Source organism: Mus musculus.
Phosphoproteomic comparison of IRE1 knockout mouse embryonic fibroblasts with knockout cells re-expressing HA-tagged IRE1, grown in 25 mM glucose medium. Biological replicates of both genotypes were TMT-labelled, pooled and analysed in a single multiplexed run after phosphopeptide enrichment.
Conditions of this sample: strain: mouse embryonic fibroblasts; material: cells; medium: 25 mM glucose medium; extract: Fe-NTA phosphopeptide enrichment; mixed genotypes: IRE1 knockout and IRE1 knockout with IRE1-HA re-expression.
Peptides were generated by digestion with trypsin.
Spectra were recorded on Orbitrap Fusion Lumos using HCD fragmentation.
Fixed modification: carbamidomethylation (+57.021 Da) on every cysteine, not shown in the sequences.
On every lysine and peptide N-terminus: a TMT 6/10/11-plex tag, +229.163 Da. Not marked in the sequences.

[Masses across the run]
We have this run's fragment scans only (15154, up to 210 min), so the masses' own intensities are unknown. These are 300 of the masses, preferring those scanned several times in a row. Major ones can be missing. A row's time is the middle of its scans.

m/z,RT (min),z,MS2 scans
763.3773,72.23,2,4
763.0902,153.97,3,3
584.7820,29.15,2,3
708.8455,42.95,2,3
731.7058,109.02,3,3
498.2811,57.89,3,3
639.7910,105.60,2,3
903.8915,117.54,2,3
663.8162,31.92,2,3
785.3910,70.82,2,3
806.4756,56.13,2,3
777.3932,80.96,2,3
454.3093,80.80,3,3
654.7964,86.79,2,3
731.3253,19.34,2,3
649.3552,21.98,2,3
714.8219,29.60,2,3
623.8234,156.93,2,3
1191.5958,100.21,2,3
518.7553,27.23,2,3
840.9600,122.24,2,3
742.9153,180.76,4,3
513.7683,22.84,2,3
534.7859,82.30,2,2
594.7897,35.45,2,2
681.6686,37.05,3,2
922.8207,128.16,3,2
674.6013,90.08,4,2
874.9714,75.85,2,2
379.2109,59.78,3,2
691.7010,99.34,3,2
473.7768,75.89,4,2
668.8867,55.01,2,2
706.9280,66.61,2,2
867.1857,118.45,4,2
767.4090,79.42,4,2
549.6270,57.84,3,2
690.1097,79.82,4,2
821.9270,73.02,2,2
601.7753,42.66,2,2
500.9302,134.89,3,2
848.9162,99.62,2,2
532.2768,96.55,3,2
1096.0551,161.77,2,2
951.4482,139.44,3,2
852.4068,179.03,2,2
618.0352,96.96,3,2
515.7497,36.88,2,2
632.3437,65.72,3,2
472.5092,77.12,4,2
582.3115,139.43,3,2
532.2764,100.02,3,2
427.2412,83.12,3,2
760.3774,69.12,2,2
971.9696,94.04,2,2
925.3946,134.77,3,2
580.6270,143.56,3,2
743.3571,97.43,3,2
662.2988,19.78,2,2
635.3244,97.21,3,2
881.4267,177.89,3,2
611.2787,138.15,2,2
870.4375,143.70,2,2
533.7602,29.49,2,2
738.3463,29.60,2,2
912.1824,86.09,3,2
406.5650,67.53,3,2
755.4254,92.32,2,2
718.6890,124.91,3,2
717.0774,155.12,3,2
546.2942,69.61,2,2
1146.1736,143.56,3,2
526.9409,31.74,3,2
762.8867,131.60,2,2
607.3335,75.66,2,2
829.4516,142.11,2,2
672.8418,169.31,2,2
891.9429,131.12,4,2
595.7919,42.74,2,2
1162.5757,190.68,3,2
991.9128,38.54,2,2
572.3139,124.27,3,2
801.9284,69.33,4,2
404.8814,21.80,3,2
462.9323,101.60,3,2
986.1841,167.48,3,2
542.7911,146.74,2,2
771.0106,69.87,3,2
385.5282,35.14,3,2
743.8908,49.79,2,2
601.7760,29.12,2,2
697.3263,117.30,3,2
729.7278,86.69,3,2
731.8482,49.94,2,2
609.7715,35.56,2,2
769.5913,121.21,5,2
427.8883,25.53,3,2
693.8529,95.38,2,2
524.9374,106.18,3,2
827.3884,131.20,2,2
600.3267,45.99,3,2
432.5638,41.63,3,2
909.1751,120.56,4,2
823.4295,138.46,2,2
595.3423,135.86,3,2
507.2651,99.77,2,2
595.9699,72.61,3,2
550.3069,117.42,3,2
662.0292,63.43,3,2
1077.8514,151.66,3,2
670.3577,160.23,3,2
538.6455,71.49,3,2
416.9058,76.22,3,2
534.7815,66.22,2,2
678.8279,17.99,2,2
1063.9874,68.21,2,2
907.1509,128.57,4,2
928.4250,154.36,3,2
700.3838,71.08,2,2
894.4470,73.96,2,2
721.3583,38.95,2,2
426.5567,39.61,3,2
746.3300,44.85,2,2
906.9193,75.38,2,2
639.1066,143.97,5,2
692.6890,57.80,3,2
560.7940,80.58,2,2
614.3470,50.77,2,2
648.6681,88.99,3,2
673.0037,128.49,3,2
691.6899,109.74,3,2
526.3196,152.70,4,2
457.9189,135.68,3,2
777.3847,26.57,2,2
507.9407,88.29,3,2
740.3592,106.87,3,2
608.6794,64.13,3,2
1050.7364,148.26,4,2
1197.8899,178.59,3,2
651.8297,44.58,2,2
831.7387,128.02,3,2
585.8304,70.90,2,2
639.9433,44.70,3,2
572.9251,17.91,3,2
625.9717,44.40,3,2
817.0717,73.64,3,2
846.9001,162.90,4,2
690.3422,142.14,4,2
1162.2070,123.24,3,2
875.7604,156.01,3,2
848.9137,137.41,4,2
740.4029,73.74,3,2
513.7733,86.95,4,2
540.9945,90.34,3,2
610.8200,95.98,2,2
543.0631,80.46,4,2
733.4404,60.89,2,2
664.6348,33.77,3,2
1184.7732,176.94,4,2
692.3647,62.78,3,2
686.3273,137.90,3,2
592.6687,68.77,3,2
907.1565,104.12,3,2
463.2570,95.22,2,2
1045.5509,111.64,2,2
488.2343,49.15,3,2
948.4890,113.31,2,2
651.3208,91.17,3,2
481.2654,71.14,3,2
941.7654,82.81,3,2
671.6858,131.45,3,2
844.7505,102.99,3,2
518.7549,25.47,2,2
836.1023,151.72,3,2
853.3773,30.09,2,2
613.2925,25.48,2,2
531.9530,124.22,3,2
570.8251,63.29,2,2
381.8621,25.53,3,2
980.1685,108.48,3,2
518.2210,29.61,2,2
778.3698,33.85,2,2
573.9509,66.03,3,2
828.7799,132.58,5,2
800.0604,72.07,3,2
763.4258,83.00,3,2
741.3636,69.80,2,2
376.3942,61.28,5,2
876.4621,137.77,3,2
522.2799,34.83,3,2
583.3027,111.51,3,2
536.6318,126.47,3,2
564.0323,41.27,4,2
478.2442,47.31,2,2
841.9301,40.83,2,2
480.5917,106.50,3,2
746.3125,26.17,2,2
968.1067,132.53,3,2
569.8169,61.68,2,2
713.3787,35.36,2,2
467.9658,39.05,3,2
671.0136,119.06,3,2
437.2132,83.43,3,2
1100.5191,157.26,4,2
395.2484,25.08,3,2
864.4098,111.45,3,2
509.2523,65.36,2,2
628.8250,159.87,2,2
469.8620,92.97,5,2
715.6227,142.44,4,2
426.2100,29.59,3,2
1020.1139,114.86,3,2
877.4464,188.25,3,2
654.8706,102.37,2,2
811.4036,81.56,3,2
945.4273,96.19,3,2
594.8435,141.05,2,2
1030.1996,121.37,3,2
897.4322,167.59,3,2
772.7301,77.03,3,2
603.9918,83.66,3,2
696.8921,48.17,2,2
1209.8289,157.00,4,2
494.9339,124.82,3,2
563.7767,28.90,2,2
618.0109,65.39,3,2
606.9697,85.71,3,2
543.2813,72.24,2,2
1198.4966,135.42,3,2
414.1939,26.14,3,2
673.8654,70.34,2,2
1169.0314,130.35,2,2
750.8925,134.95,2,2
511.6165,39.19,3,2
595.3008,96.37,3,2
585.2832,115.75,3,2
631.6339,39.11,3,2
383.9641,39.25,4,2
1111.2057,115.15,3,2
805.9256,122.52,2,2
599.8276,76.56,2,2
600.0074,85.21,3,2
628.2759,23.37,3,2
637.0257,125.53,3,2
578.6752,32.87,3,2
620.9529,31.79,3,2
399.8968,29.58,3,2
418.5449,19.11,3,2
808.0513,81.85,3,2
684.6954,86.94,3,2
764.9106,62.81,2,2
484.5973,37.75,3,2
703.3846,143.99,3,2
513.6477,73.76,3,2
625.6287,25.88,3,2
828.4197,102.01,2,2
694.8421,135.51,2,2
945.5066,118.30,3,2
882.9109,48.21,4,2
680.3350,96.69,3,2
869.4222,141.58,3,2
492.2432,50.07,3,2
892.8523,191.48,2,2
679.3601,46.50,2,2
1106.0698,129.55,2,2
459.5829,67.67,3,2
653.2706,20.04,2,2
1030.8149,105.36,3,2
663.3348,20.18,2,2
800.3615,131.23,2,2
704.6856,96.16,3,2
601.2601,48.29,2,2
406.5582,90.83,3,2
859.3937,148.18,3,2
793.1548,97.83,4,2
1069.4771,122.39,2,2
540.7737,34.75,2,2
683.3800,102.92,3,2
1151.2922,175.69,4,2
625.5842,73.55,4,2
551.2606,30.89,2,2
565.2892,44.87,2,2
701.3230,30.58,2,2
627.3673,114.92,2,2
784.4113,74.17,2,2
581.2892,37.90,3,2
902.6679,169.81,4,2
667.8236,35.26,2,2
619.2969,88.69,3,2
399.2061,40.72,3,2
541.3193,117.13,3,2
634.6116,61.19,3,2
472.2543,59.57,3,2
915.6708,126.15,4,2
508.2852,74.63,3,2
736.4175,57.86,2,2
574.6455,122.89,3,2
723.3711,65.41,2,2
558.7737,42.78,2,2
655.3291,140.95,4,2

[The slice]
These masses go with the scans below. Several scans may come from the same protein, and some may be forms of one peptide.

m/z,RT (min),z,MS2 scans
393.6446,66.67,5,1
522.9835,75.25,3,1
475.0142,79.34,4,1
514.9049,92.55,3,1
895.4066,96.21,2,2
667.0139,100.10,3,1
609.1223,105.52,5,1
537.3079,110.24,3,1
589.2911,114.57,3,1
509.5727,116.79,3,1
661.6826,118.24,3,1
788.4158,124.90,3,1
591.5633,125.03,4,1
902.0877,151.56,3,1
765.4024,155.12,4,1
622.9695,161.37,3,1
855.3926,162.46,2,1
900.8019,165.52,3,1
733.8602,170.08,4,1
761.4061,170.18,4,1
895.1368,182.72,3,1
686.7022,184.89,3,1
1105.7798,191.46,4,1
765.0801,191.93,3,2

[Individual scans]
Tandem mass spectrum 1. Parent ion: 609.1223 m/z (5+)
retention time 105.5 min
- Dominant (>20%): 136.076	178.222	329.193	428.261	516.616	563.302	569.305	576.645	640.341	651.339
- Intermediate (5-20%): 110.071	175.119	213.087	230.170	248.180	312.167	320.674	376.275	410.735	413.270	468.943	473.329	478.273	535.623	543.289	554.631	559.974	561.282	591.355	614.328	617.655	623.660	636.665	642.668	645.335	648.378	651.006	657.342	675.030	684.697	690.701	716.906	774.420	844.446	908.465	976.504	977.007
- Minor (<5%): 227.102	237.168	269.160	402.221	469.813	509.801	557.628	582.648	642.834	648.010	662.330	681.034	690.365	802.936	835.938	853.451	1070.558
Marked peaks:
110.071 imm(H)
136.076 imm(Y)
175.119 y1
213.087 internal-PD
230.170 tag ion
312.167 y3-17
320.674 y6^2+
329.193 y3
413.270 b3^2+
428.261 y4
469.813 b4^2+
478.273 b8^3+
516.616 b9^3+
535.623 b10^3+
543.289 y5
569.305 b11^3+
591.355 b6^2+
623.660 b12^3+
640.341 y6
648.378 b7^2+
657.342 b13^3+
690.365 b14^3+
690.701 b14^3+ isotope
716.906 b8^2+
774.420 b9^2+
802.936 b10^2+
844.446 b11-18^2+
853.451 b11^2+
976.504 b13-18^2+
977.007 b13-18^2+ isotope
1070.558 b15^2+
Ranked matches:
1) KTHIQDNHDGTYTVAYVPDVPGR - 99%
From: Filamin-A (Flna, Q8BTM8)

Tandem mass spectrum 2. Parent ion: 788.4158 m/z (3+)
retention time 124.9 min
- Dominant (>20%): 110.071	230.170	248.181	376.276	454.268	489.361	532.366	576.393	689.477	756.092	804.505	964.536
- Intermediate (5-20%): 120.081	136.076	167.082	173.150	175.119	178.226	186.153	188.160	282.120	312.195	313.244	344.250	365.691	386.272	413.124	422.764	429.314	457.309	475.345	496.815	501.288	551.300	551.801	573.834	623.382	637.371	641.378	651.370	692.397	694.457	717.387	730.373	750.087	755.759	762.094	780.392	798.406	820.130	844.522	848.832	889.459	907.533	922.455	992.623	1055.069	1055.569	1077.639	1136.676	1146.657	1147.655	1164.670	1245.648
Marked peaks:
110.071 imm(H)
230.170 tag ion
282.120 internal-GSH
312.195 b4-98^2+
376.276 y1
386.272 b1
413.124 internal-HCD
429.314 a2
454.268 b7-98^2+
457.309 b2
489.361 y2
551.300 y7^2+
551.801 y7^2+ isotope
576.393 y3
623.382 b4-98
651.370 b11-98^2+
689.477 y4
755.759 prec-98^3+
804.505 y5
907.533 b7-98
964.536 y6
1077.639 b9-98
1164.670 b10-98
1245.648 y9
Ranked matches:
1) RAPS(ph)VANIGSHCDLSLK - 99%
From: Filamin-A (Flna, Q8BTM8)

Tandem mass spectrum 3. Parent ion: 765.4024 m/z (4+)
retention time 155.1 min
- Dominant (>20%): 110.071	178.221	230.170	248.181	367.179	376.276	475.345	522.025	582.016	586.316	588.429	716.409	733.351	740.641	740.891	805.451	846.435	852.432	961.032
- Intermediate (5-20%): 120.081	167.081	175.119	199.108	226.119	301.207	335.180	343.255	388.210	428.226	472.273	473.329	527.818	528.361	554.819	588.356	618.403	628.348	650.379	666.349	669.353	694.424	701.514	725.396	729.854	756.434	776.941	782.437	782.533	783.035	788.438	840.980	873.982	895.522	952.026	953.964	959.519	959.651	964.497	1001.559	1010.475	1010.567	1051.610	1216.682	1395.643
Marked peaks:
110.071 imm(H)
230.170 tag ion
301.207 b1
376.276 y1
472.273 b3
475.345 y2
586.316 b4
588.429 y3
669.353 b5-64
701.514 y4
733.351 b5
776.941 y11-98^2+
782.437 b6-64
805.451 y12-98^2+
846.435 b6
873.982 y13-98^2+
895.522 b7-64
952.026 y15-98^2+
959.519 b7
1001.559 y16-98^2+
1051.610 b9-64
1216.682 y8
Ranked matches:
1) AGNNM(ox)LLVGVHGPRT(ph)PCEEILVK - 99%
From: Filamin-A (Flna, Q8BTM8)

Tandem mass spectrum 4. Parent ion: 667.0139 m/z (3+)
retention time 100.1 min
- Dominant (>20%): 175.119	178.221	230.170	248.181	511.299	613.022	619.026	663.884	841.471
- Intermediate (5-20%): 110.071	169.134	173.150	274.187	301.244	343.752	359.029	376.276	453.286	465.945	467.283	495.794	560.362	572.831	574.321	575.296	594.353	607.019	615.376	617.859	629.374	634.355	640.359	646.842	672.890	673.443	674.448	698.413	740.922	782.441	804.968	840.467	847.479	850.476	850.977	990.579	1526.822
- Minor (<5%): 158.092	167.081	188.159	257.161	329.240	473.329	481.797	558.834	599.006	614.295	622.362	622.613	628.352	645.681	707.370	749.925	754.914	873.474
Marked peaks:
158.092 y1-17
175.119 y1
230.170 tag ion
257.161 y2-17
274.187 y2
301.244 a1
329.240 b1
343.752 b2^2+
467.283 b4^2+
495.794 b5^2+
511.299 y5-64
572.831 b7^2+
575.296 y5
629.374 b8^2+
634.355 prec-98^3+
645.681 prec-64^3+
663.884 b9-98^2+
740.922 b11-98^2+
990.579 b5
Ranked matches:
1) VKCSGPGLS(ph)PGM(ox)VR - 99%
From: Filamin-A (Flna, Q8BTM8)

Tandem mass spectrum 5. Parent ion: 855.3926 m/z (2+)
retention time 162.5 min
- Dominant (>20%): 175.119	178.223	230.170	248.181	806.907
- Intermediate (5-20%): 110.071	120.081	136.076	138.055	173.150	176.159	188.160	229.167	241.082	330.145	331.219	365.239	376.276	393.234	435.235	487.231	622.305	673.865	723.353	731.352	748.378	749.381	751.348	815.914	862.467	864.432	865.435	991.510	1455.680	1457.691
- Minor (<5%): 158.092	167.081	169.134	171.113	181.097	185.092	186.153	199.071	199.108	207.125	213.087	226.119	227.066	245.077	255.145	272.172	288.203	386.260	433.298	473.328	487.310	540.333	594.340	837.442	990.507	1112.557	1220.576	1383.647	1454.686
Marked peaks:
120.081 imm(F)
136.076 imm(Y)
158.092 y1-17
175.119 y1
230.170 tag ion
365.239 a1
393.234 b1
435.235 y3
622.305 b4
723.353 a5
748.378 y6-98
751.348 b5
864.432 b6
865.435 b6 isotope
990.507 y8-98
Ranked matches:
1) YGGDEIPFS(ph)PYR - 95%
From: Filamin-A (Flna, Q8BTM8)

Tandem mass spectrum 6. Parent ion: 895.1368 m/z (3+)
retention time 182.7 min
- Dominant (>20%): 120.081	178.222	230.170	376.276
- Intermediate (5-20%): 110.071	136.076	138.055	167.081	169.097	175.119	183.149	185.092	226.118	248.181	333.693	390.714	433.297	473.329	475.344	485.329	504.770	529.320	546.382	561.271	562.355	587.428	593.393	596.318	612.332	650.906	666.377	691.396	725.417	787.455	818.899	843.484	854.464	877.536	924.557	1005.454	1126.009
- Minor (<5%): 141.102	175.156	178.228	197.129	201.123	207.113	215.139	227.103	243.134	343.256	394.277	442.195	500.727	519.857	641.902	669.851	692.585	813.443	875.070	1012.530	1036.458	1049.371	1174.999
Marked peaks:
120.081 imm(F)
136.076 imm(Y)
230.170 tag ion
376.276 y1
394.277 b3^2+
485.329 b5-98^2+
562.355 y2
587.428 b1
650.906 b8-98^2+
691.396 y3
787.455 b11-98^2+
854.464 y4
1012.530 y6
Ranked matches:
1) KISLS(ph)PFSASDSAYEWK - 98%
From: Endoribonuclease Dicer (Dicer1, Q8R418)

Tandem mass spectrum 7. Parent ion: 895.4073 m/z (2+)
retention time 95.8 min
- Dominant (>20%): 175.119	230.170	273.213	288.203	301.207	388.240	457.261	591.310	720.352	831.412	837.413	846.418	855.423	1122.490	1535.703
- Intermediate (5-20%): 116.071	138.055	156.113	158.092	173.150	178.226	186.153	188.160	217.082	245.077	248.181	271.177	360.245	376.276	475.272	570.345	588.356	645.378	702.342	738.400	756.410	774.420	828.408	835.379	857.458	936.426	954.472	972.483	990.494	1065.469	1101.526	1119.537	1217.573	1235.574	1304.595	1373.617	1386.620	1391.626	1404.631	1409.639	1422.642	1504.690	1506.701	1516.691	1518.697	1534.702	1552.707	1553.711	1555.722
Marked peaks:
158.092 y1-17
175.119 y1
217.082 internal-TD
230.170 tag ion
245.077 internal-DE
271.177 y2-17
273.213 a1
288.203 y2
301.207 b1
360.245 a2
388.240 b2
457.261 b3-98
570.345 b4-98
591.310 y5
702.342 y6-18
720.352 y6
756.410 b6-98
835.379 y7
846.418 prec-98^2+
857.458 b7-98
936.426 y8
972.483 b8-98
1065.469 y9
1101.526 b9-98
1122.490 y10
1217.573 y11-18
1235.574 y11
1304.595 y12-98
1391.626 y13-98
1404.631 b12-98
Ranked matches:
1) ASS(ph)LGETDESSELR - 75%
2) ASSLGET(ph)DESSELR - 25%
These differ only in where the modification sits.
From: Serine/threonine-protein kinase N2 (Pkn2, Q8BWW9)

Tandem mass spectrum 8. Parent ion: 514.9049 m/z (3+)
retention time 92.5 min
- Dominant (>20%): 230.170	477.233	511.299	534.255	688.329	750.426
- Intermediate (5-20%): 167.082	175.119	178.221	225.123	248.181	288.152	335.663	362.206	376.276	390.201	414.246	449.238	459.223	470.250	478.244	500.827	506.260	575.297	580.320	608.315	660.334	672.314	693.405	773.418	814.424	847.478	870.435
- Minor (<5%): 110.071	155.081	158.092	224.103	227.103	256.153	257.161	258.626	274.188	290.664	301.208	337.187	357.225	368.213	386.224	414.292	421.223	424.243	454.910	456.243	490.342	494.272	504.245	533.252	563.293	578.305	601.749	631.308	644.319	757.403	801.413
Relative to scan 4, the neutral mass is about 456.33 Da lighter. Shared peaks include that scan's y1, y2 and y5. Moved by the same mass: scan 4's b5 to 534.255 (b3 here).
Marked peaks:
155.081 internal-GP
158.092 y1-17
175.119 y1
230.170 tag ion
256.153 y5-64^2+
257.161 y2-17
274.188 y2
288.152 y5^2+
357.225 y3-64
362.206 a1
390.201 b1
414.246 y4-64
421.223 y3
449.238 a2
456.243 y9-98^2+
459.223 b2-18
477.233 b2
478.244 y4
506.260 a3
511.299 y5-64
534.255 b3
575.297 y5
631.308 b4
644.319 y6-98
660.334 a5
688.329 b5
757.403 y7-98
773.418 a6
801.413 b6
814.424 y8-98
870.435 b7-98
Ranked matches:
1) CSGPGLS(ph)PGM(ox)VR - 99%
From: Filamin-A (Flna, Q8BTM8)

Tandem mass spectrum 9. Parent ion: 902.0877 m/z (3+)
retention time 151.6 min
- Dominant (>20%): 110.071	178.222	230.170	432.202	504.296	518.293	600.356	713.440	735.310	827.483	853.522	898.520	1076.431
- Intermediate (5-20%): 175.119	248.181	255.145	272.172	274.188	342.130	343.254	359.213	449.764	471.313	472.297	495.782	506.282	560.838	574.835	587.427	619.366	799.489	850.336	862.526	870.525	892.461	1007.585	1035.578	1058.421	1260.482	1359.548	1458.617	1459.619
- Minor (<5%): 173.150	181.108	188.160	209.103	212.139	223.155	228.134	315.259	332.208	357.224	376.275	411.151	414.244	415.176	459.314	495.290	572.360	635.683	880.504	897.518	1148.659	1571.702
Marked peaks:
110.071 imm(H)
175.119 y1
181.108 internal-AH-28
209.103 internal-AH
228.134 internal-LN
230.170 tag ion
255.145 y2-17
272.172 y2
315.259 a1
342.130 internal-DPE
343.254 b1
415.176 y3-17
432.202 y3
471.313 b2
518.293 b7^2+
572.360 a3
574.835 b8^2+
600.356 b3
713.440 b4
735.310 y6
799.489 a5
827.483 b5
850.336 y7
870.525 a6
880.504 b6-18
898.520 b6
1007.585 a7
1035.578 b7
1058.421 y9-18
1076.431 y9
1148.659 b8
1260.482 y11-98
1359.548 y12-98
1458.617 y13-98
1459.619 y13-98 isotope
1571.702 y14-98
Ranked matches:
1) LQELNAHIVVS(ph)DPEDSTDCPR - 99%
From: Serine/threonine-protein kinase N2 (Pkn2, Q8BWW9)

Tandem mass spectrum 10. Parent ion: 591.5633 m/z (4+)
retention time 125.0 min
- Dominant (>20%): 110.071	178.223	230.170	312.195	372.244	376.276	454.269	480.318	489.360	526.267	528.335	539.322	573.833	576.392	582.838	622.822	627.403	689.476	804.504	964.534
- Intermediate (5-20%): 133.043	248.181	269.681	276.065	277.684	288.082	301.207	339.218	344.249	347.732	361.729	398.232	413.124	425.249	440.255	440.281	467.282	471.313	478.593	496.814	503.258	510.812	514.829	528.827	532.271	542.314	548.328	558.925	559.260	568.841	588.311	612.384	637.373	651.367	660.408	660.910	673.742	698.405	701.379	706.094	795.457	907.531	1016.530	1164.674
The same neutral mass as scan 2, in a different charge state and at about the same time. Shared peaks include that scan's y1, y2, y3, y4, y5 and y6.
Marked peaks:
110.071 imm(H)
133.043 imm(C(cam))
230.170 tag ion
276.065 internal-CD
277.684 b3^2+
312.195 b4-98^2+
361.729 b5-98^2+
376.276 y1
413.124 internal-HCD
440.281 b2-17
454.269 b7-98^2+
489.360 y2
503.258 b7^2+
510.812 b8-98^2+
539.322 b9-98^2+
558.925 b13^3+
559.260 b13^3+ isotope
576.392 y3
582.838 b10-98^2+
588.311 b9^2+
622.822 b10-18^2+
651.367 b11-98^2+
689.476 y4
804.504 y5
907.531 b7-98
964.534 y6
1164.674 b10-98
Ranked matches:
1) RAPS(ph)VANIGSHCDLSLK - 99%
From: Filamin-A (Flna, Q8BTM8)

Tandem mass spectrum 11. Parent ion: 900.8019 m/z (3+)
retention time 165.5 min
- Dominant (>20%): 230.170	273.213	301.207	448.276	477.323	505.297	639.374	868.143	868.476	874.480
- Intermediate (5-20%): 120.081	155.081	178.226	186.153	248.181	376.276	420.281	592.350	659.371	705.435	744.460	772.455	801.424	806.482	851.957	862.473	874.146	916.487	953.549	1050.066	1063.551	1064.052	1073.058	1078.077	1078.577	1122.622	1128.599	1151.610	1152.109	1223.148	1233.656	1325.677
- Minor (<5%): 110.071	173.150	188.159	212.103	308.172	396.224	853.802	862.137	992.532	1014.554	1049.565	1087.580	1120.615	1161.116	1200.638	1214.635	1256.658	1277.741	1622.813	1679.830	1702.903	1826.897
Marked peaks:
120.081 imm(F)
155.081 internal-GP
212.103 internal-GPG
230.170 tag ion
273.213 a1
301.207 b1
376.276 y1
396.224 internal-PGLQ
420.281 a2
448.276 b2
477.323 y2
505.297 b3
592.350 y3
639.374 y9^2+
659.371 b5
705.435 y4
744.460 a6
772.455 b6
806.482 y5
851.957 y15-98^2+
868.143 prec-98^3+
953.549 y6
1014.554 b9
1049.565 y19-98^2+
1063.551 b20-98^2+
1064.052 b20-98^2+ isotope
1078.077 y20-98^2+
1078.577 y20-98^2+ isotope
1128.599 b10
1151.610 y21-98^2+
1152.109 y21-98^2+ isotope
1256.658 b12
1277.741 y9
1325.677 b13-98
1702.903 y15-98
Ranked matches:
1) AFGPGLQGGNAGS(ph)PARFTIDTK - 99%
From: Filamin-A (Flna, Q8BTM8)

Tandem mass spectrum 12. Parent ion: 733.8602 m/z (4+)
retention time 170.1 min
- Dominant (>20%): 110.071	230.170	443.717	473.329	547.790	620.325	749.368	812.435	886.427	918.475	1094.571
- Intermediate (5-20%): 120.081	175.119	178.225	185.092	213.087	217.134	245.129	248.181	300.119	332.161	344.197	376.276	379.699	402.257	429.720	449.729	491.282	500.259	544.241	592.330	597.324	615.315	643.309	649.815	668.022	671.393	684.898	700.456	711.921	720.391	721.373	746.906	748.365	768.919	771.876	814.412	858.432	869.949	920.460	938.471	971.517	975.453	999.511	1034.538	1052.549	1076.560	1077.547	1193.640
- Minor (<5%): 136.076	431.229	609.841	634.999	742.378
Marked peaks:
110.071 imm(H)
120.081 imm(F)
175.119 y1
185.092 internal-SP
213.087 internal-PD
217.134 internal-PF-28
230.170 tag ion
245.129 internal-PF
300.119 internal-PDS
332.161 internal-SPF
344.197 internal-PFV
379.699 y7^2+
402.257 y3
431.229 internal-SPFV
443.717 b5^2+
449.729 y9-98^2+
491.282 b2
500.259 b6^2+
544.241 internal-PDSPF
547.790 y11-98^2+
592.330 a3
597.324 y12-98^2+
620.325 b3
643.309 internal-PDSPFV
649.815 b9^2+
720.391 y14-98^2+
721.373 a4
749.368 b4
768.919 y15-98^2+
771.876 b11^2+
812.435 y16-98^2+
858.432 a5
869.949 y17-98^2+
886.427 b5
918.475 y18-98^2+
971.517 a6
999.511 b6
1094.571 y11-98
1193.640 y12-98
Ranked matches:
1) FNEEHIPDSPFVVPVAS(ph)PSGDARR - 95%
From: Filamin-A (Flna, Q8BTM8)

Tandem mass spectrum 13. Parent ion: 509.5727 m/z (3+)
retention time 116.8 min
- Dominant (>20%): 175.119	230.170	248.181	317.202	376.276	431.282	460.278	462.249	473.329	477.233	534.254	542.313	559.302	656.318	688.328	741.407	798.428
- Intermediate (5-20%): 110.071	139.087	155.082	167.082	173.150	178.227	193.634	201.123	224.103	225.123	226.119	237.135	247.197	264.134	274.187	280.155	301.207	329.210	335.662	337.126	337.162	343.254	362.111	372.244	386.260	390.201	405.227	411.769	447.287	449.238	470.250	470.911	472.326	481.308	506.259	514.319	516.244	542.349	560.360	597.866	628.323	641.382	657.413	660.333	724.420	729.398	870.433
Relative to scan 8, this peptide measures about 16.00 Da lighter. Recurring here: scan 8's b1, b2, b3, b5, y1 and y2. Moved by the same mass, divided by the ion's charge: scan 8's y3 to 405.227, y4 to 462.249, y5 to 559.302, y5^2+ to 280.155.
Marked peaks:
155.082 internal-GP
175.119 y1
230.170 tag ion
274.187 y2
280.155 y5^2+
390.201 b1
405.227 y3
449.238 a2
462.249 y4
477.233 b2
506.259 a3
516.244 b3-18
534.254 b3
559.302 y5
628.323 y6-98
660.333 a5
688.328 b5
741.407 y7-98
798.428 y8-98
870.433 b7-98
Ranked matches:
1) CSGPGLS(ph)PGMVR - 99%
From: Filamin-A (Flna, Q8BTM8)

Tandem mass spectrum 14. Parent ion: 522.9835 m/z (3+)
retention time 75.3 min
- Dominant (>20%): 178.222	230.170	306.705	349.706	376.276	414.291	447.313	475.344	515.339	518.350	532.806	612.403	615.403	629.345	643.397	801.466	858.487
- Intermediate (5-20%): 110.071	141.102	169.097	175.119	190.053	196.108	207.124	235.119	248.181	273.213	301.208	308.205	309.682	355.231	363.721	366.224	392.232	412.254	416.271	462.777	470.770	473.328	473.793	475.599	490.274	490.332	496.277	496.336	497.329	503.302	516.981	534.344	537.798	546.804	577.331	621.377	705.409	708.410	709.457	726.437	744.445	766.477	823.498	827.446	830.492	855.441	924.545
Marked peaks:
110.071 imm(H)
207.124 internal-PH-28
230.170 tag ion
235.119 internal-PH
273.213 a1
301.208 b1
306.705 y3^2+
355.231 y4^2+
376.276 y1
412.254 y6^2+
414.291 b2
462.777 y7^2+
475.344 y2
497.329 b3-18
515.339 b3
516.981 prec-18^3+
537.798 b9-18^2+
546.804 b9^2+
577.331 y9^2+
612.403 y3
615.403 a4
643.397 b4
709.457 y4
726.437 b5-18
744.445 b5
766.477 y5
801.466 b6
823.498 y6
830.492 a7
858.487 b7
924.545 y7
Ranked matches:
1) ALTQTGGPHVK - 99%
From: Filamin-A (Flna, Q8BTM8)

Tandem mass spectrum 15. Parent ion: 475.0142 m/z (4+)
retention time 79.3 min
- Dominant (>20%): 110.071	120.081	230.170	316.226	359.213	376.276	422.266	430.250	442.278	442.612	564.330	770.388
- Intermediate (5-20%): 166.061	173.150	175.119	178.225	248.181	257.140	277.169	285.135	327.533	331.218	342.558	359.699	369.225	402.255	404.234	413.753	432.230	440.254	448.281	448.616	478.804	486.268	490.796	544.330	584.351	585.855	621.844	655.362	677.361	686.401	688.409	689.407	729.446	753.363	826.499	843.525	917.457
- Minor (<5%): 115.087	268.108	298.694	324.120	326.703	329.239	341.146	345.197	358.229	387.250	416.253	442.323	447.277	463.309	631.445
Marked peaks:
110.071 imm(H)
120.081 imm(F)
230.170 tag ion
257.140 internal-FH-28
285.135 internal-FH
316.226 y3^2+
327.533 y6^3+
331.218 a1
341.146 internal-PQD
359.213 b1
376.276 y1
402.255 a2
413.753 y5-17^2+
422.266 y5^2+
430.250 b2
490.796 y6^2+
564.330 y7^2+
621.844 y8^2+
631.445 y3
655.362 b4
677.361 y9-17^2+
729.446 y4-17
753.363 b5-17
770.388 b5
826.499 y5-17
843.525 y5
917.457 b6
Ranked matches:
1) EAPQDFHPDRVK - 99%
From: Filamin-A (Flna, Q8BTM8)

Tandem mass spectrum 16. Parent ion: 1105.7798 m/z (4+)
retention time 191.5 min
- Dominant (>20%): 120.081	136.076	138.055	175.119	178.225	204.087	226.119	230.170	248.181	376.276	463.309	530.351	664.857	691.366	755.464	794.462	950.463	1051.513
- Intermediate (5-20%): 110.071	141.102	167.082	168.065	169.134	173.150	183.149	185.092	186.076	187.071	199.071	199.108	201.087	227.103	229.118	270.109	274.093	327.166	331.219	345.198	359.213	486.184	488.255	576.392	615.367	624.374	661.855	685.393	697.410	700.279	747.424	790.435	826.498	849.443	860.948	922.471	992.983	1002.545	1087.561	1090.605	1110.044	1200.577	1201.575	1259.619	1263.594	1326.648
Marked peaks:
120.081 imm(F)
136.076 imm(Y)
230.170 tag ion
270.109 internal-PDG
376.276 y1
486.184 internal-PDGSE
530.351 y3
691.366 b4
755.464 y5
790.435 b5
826.498 y6
922.471 a6
950.463 b6
1051.513 b7
1090.605 y8
1263.594 b9
1326.648 y22-18^2+
Ranked matches:
1) VTCTVCTPDGSEVDVDVVENEDGTFDIFYTAPQPGK - 90%
From: Filamin-A (Flna, Q8BTM8)

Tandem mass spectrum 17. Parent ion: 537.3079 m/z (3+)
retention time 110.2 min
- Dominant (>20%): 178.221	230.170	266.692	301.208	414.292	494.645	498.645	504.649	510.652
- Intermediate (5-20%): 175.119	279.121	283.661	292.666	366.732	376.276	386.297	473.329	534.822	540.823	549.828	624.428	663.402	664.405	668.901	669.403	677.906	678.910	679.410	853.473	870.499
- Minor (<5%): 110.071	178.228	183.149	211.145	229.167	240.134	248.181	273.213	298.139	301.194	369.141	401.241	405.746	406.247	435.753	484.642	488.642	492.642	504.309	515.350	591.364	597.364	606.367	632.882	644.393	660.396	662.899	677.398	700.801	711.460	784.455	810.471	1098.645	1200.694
Marked peaks:
175.119 y1
230.170 tag ion
266.692 y2^2+
273.213 a1
301.208 b1
366.732 y4^2+
386.297 a2
401.241 y5-98^2+
414.292 b2
504.649 prec-98^3+
515.350 y2-17
549.828 y8-98^2+
606.367 y9-98^2+
624.428 b4
644.393 y3-17
711.460 b5
1098.645 y8-98
Ranked matches:
1) ALPLSS(ph)AEKR - 98%
From: Endoribonuclease Dicer (Dicer1, Q8R418)

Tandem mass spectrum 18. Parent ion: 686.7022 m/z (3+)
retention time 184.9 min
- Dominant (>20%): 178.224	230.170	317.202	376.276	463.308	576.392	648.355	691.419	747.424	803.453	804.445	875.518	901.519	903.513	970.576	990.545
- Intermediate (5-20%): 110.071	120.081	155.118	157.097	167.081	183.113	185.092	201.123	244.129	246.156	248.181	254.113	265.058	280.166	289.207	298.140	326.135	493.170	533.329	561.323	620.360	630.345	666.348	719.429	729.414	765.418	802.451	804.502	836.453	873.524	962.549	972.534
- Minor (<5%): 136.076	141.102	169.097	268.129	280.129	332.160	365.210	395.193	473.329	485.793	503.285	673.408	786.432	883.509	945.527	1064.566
Marked peaks:
120.081 imm(F)
157.097 internal-VG
167.081 internal-SP-18
183.113 internal-LS-18
185.092 internal-SP
201.123 internal-LS
230.170 tag ion
244.129 internal-SVG
265.058 internal-PS(ph)
289.207 a1
317.202 b1
332.160 internal-PFS
376.276 y1
463.308 y2
485.793 y7-98^2+
493.170 internal-PS(ph)LD
533.329 a3
561.323 b3
576.392 y3
620.360 a4
630.345 b4-18
648.355 b4
673.408 y4-18
691.419 y4
719.429 a5
729.414 b5-18
747.424 b5
786.432 b6-18
804.445 b6
804.502 y5
873.524 y6-98
875.518 a7
903.513 b7
962.549 a8
970.576 y7-98
972.534 b8-18
990.545 b8
Ranked matches:
1) SPFSVGVSPS(ph)LDLSK - 99%
From: Filamin-A (Flna, Q8BTM8)

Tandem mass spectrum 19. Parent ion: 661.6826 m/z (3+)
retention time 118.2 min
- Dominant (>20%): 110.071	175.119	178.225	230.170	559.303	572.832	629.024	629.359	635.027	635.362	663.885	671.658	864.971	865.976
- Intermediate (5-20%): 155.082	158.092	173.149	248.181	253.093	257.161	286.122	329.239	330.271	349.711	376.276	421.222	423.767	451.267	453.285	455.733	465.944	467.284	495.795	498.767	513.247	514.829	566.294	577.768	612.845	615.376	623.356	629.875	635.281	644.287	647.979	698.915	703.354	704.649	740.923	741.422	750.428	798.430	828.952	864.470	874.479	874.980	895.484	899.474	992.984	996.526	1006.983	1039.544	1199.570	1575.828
Compared with scan 4, the neutral mass is about 15.99 Da lighter. Shared peaks include that scan's b1, b4^2+, b5^2+, b7^2+ and y1. Moved by the same mass: that scan's y5 to 559.303.
Marked peaks:
158.092 y1-17
175.119 y1
230.170 tag ion
257.161 y2-17
286.122 internal-PGM
329.239 b1
423.767 b3^2+
467.284 b4^2+
495.795 b5^2+
559.303 y5
572.832 b7^2+
629.024 prec-98^3+
663.885 b9-98^2+
740.923 b11-98^2+
741.422 b11-98^2+ isotope
798.430 y8-98
895.484 y9-98
1039.544 y11-98
1199.570 y12-98
Ranked matches:
1) VKCSGPGLS(ph)PGMVR - 99%
From: Filamin-A (Flna, Q8BTM8)

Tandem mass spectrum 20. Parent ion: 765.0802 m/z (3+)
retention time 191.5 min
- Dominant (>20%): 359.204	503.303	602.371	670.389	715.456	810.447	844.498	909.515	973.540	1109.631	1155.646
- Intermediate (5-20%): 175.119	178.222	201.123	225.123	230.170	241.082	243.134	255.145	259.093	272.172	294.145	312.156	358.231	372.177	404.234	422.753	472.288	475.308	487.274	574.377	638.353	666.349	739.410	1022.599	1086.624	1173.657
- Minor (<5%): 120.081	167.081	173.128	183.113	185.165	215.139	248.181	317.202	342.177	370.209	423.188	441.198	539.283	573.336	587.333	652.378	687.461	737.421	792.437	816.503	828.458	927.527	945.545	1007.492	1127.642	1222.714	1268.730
Marked peaks:
173.128 internal-LS-28
175.119 y1
183.113 internal-LS-18
201.123 internal-LS
215.139 internal-TL
225.123 internal-IE-18
230.170 tag ion
241.082 internal-EE-18
243.134 internal-IE
255.145 y2-17
259.093 internal-EE
272.172 y2
317.202 b1
342.177 y3-17
359.204 y3
370.209 y7-98^2+
372.177 internal-IEE
404.234 b2
472.288 y4
475.308 a3
503.303 b3
573.336 y5
574.377 a4
602.371 b4
652.378 y6-18
670.389 y6
687.461 a5
715.456 b5
739.410 y7-98
810.447 y8-98
816.503 a6
844.498 b6
909.515 y9-98
945.545 a7
973.540 b7
1007.492 y9
1022.599 y10-98
1086.624 b8
1109.631 y11-98
1155.646 b9-18
1173.657 b9
1222.714 y12-98
1268.730 b10-18
Ranked matches:
1) SSVVIEELSLVAS(ph)PTLSPR - 99%
From: Serine/threonine-protein kinase N2 (Pkn2, Q8BWW9)

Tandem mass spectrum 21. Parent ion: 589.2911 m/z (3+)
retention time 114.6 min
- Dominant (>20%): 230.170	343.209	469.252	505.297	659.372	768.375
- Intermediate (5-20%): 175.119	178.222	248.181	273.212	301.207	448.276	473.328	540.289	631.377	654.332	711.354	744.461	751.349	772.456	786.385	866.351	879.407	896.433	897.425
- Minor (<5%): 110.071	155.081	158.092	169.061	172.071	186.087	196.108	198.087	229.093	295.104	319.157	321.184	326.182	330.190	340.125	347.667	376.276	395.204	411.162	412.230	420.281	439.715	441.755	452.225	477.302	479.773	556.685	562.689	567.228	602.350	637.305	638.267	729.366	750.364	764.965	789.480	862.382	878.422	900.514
Against scan 11, this peptide measures about 934.53 Da lighter. Recurring here: scan 11's b1, b2, b3, b5 and b6. Shifted by that mass: that scan's y9 to 343.209 (y3 here).
Marked peaks:
155.081 internal-GP
158.092 y1-17
172.071 internal-GN
175.119 y1
186.087 internal-QG
229.093 internal-GGN
230.170 tag ion
273.212 a1
301.207 b1
326.182 y3-17
343.209 y3
412.230 y4-98
420.281 a2
448.276 b2
469.252 y5-98
477.302 a3
505.297 b3
540.289 y6-98
567.228 y5
602.350 b4
631.377 a5
638.267 y6
654.332 y7-98
659.372 b5
711.354 y8-98
744.461 a6
768.375 y9-98
772.456 b6
866.351 y9
896.433 y10-98
900.514 b7
Ranked matches:
1) AFGPGLQGGNAGS(ph)PAR - 99%
From: Filamin-A (Flna, Q8BTM8)

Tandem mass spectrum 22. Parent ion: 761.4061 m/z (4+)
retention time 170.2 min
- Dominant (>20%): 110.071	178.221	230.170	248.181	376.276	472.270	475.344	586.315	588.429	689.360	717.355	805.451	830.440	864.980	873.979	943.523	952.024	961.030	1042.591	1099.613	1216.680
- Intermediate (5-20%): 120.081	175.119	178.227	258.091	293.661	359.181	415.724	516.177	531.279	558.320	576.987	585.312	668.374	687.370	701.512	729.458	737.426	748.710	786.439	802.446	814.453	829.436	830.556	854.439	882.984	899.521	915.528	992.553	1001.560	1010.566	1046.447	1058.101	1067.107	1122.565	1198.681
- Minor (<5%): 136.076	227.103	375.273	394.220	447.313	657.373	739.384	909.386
Against scan 3, the neutral mass is about 15.99 Da lighter. The peaks in common include scan 3's b3, b4, y1, y2, y3, y4 and y8. Shifted by that mass: that scan's b5 to 717.355, b6 to 830.440, b7 to 943.523.
Marked peaks:
110.071 imm(H)
230.170 tag ion
258.091 internal-PC
376.276 y1
472.270 b3
475.344 y2
516.177 internal-PCEE
558.320 a4
586.315 b4
588.429 y3
668.374 b11^2+
689.360 a5
701.512 y4
717.355 b5
802.446 a6
805.451 y12-98^2+
814.453 b14-18^2+
830.440 b6
830.556 y5
854.439 y12^2+
864.980 b15-98^2+
873.979 y13-98^2+
915.528 a7
943.523 b7
952.024 y15-98^2+
1001.560 y16-98^2+
1042.591 b8
1058.101 y17-98^2+
1099.613 b9
1122.565 b19-98^2+
1198.681 b10
1216.680 y8
Ranked matches:
1) AGNNMLLVGVHGPRT(ph)PCEEILVK - 99%
From: Filamin-A (Flna, Q8BTM8)

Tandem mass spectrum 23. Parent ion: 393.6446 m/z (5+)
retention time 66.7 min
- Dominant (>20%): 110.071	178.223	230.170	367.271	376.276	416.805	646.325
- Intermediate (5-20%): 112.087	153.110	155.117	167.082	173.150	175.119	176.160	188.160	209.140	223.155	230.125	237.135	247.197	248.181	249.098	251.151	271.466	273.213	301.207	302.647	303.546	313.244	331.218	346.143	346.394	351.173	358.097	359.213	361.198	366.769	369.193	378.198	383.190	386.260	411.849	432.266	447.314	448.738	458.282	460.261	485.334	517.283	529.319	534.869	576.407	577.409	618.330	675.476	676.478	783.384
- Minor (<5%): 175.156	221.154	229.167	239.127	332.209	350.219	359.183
Marked peaks:
110.071 imm(H)
209.140 internal-VH-28
223.155 internal-HL-28
230.170 tag ion
237.135 internal-VH
251.151 internal-HL
331.218 a1
350.219 internal-HLV
359.213 b1
367.271 y2^2+
376.276 y1
383.190 b5-18^2+
416.805 y3^2+
432.266 a2
448.738 b6^2+
460.261 b2
485.334 y4^2+
517.283 b3
534.869 y5^2+
618.330 a4
646.325 b4
783.384 b5
Ranked matches:
1) ETGEHLVHVKK - 99%
From: Filamin-A (Flna, Q8BTM8)

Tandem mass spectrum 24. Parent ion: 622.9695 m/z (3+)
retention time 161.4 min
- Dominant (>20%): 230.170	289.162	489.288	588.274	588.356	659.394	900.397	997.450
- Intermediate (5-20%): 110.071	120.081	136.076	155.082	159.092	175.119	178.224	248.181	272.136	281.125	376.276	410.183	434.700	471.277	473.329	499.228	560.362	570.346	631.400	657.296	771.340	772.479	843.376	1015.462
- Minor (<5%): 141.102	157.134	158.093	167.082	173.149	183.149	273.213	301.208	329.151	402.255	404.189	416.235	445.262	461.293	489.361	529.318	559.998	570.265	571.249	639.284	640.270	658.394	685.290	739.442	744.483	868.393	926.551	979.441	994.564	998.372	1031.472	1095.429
Marked peaks:
155.082 internal-PG
158.093 y1-17
159.092 imm(W)
175.119 y1
230.170 tag ion
272.136 y2-17
273.213 a1
289.162 y2
301.208 b1
329.151 y6-98^2+
402.255 b2
404.189 y3
461.293 a3
471.277 b3-18
489.288 b3
499.228 y9-98^2+
560.362 a4
570.265 y5-18
570.346 b4-18
571.249 y5-17
588.274 y5
588.356 b4
631.400 a5
657.296 y6-98
659.394 b5
744.483 a6
772.479 b6
843.376 y7-98
900.397 y8-98
926.551 b8
997.450 y9-98
998.372 y8
1095.429 y9
Ranked matches:
1) ATSVALPGWS(ph)PSDNR - 99%
From: Serine/threonine-protein kinase N2 (Pkn2, Q8BWW9)

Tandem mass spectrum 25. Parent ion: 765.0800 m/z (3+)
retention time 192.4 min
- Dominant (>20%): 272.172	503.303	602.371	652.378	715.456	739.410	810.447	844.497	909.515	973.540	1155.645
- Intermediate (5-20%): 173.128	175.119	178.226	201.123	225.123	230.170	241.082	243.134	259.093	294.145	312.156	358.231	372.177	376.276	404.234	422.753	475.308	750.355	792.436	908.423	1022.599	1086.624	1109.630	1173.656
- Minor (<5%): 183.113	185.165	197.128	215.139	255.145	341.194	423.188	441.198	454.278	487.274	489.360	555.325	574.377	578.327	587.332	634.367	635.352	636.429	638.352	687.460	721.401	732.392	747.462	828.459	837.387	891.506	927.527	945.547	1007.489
Same precursor as scan 20. A modification may sit on another residue here, which would move the fragments between the two sites. Shared peaks include that scan's b5, b6, b7, b8, b9, y1, y2 and y9.
Marked peaks:
173.128 internal-LS-28
175.119 y1
183.113 internal-LS-18
197.128 internal-TL-18
201.123 internal-LS
215.139 internal-TL
225.123 internal-IE-18
230.170 tag ion
241.082 internal-EE-18
243.134 internal-IE
255.145 y2-17
259.093 internal-EE
272.172 y2
341.194 y3-98
372.177 internal-IEE
404.234 b2
454.278 y4-98
475.308 a3
503.303 b3
555.325 y5-98
574.377 a4
602.371 b4
652.378 y6-98
687.460 a5
715.456 b5
739.410 y7-98
750.355 y6
810.447 y8-98
837.387 y7
844.497 b6
908.423 y8
909.515 y9-98
945.547 a7
973.540 b7
1007.489 y9
1022.599 y10-98
1086.624 b8
1109.630 y11-98
1155.645 b9-18
1173.656 b9
Ranked matches:
1) SSVVIEELSLVASPTLS(ph)PR - 99%
From: Serine/threonine-protein kinase N2 (Pkn2, Q8BWW9)

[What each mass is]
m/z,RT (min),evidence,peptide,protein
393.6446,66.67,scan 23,ETGEHLVHVKK,Flna
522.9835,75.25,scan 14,ALTQTGGPHVK,Flna
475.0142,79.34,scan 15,EAPQDFHPDRVK,Flna
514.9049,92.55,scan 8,CSGPGLS(ph)PGM(ox)VR,Flna
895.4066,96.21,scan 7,ASS(ph)LGETDESSELR (site uncertain),Pkn2
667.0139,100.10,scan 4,VKCSGPGLS(ph)PGM(ox)VR,Flna
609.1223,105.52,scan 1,KTHIQDNHDGTYTVAYVPDVPGR,Flna
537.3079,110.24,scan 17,ALPLSS(ph)AEKR,Dicer1
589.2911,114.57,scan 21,AFGPGLQGGNAGS(ph)PAR,Flna
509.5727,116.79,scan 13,CSGPGLS(ph)PGMVR,Flna
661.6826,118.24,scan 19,VKCSGPGLS(ph)PGMVR,Flna
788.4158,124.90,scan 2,RAPS(ph)VANIGSHCDLSLK,Flna
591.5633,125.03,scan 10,RAPS(ph)VANIGSHCDLSLK,Flna
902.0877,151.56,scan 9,LQELNAHIVVS(ph)DPEDSTDCPR,Pkn2
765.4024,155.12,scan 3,AGNNM(ox)LLVGVHGPRT(ph)PCEEILVK,Flna
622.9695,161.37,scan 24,ATSVALPGWS(ph)PSDNR,Pkn2
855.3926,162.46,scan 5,YGGDEIPFS(ph)PYR,Flna
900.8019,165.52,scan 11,AFGPGLQGGNAGS(ph)PARFTIDTK,Flna
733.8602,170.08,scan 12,FNEEHIPDSPFVVPVAS(ph)PSGDARR,Flna
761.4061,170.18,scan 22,AGNNMLLVGVHGPRT(ph)PCEEILVK,Flna
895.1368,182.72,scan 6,KISLS(ph)PFSASDSAYEWK,Dicer1
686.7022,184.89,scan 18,SPFSVGVSPS(ph)LDLSK,Flna
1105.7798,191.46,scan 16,VTCTVCTPDGSEVDVDVVENEDGTFDIFYTAPQPGK,Flna
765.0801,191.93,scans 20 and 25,SSVVIEELSLVAS(ph)PTLSPR,Pkn2

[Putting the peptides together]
- Scans 1, 2, 3, 4, 5, 8, 10, 11, 12, 13, 14, 15, 16, 18, 19, 21, 22 and 23: 14 peptides of Filamin-A (Flna, Q8BTM8). These scans cover residues 665-676, 959-973, 1072-1093, 1284-1294, 1451-1464, 1593-1615, 1622-1633, 1684-1719, 2015-2025, 2149-2165, 2311-2334 and 2585-2607 of its 2647 residues.
- Scans 6 and 17: 2 peptides of Endoribonuclease Dicer (Dicer1, Q8R418). These scans cover residues 1011-1020 and 1462-1478 of its 1916 residues.
- Scans 7, 9, 20, 24 and 25: 4 peptides of Serine/threonine-protein kinase N2 (Pkn2, Q8BWW9). These scans cover residues 100-120, 289-307, 350-364 and 580-593 of its 983 residues.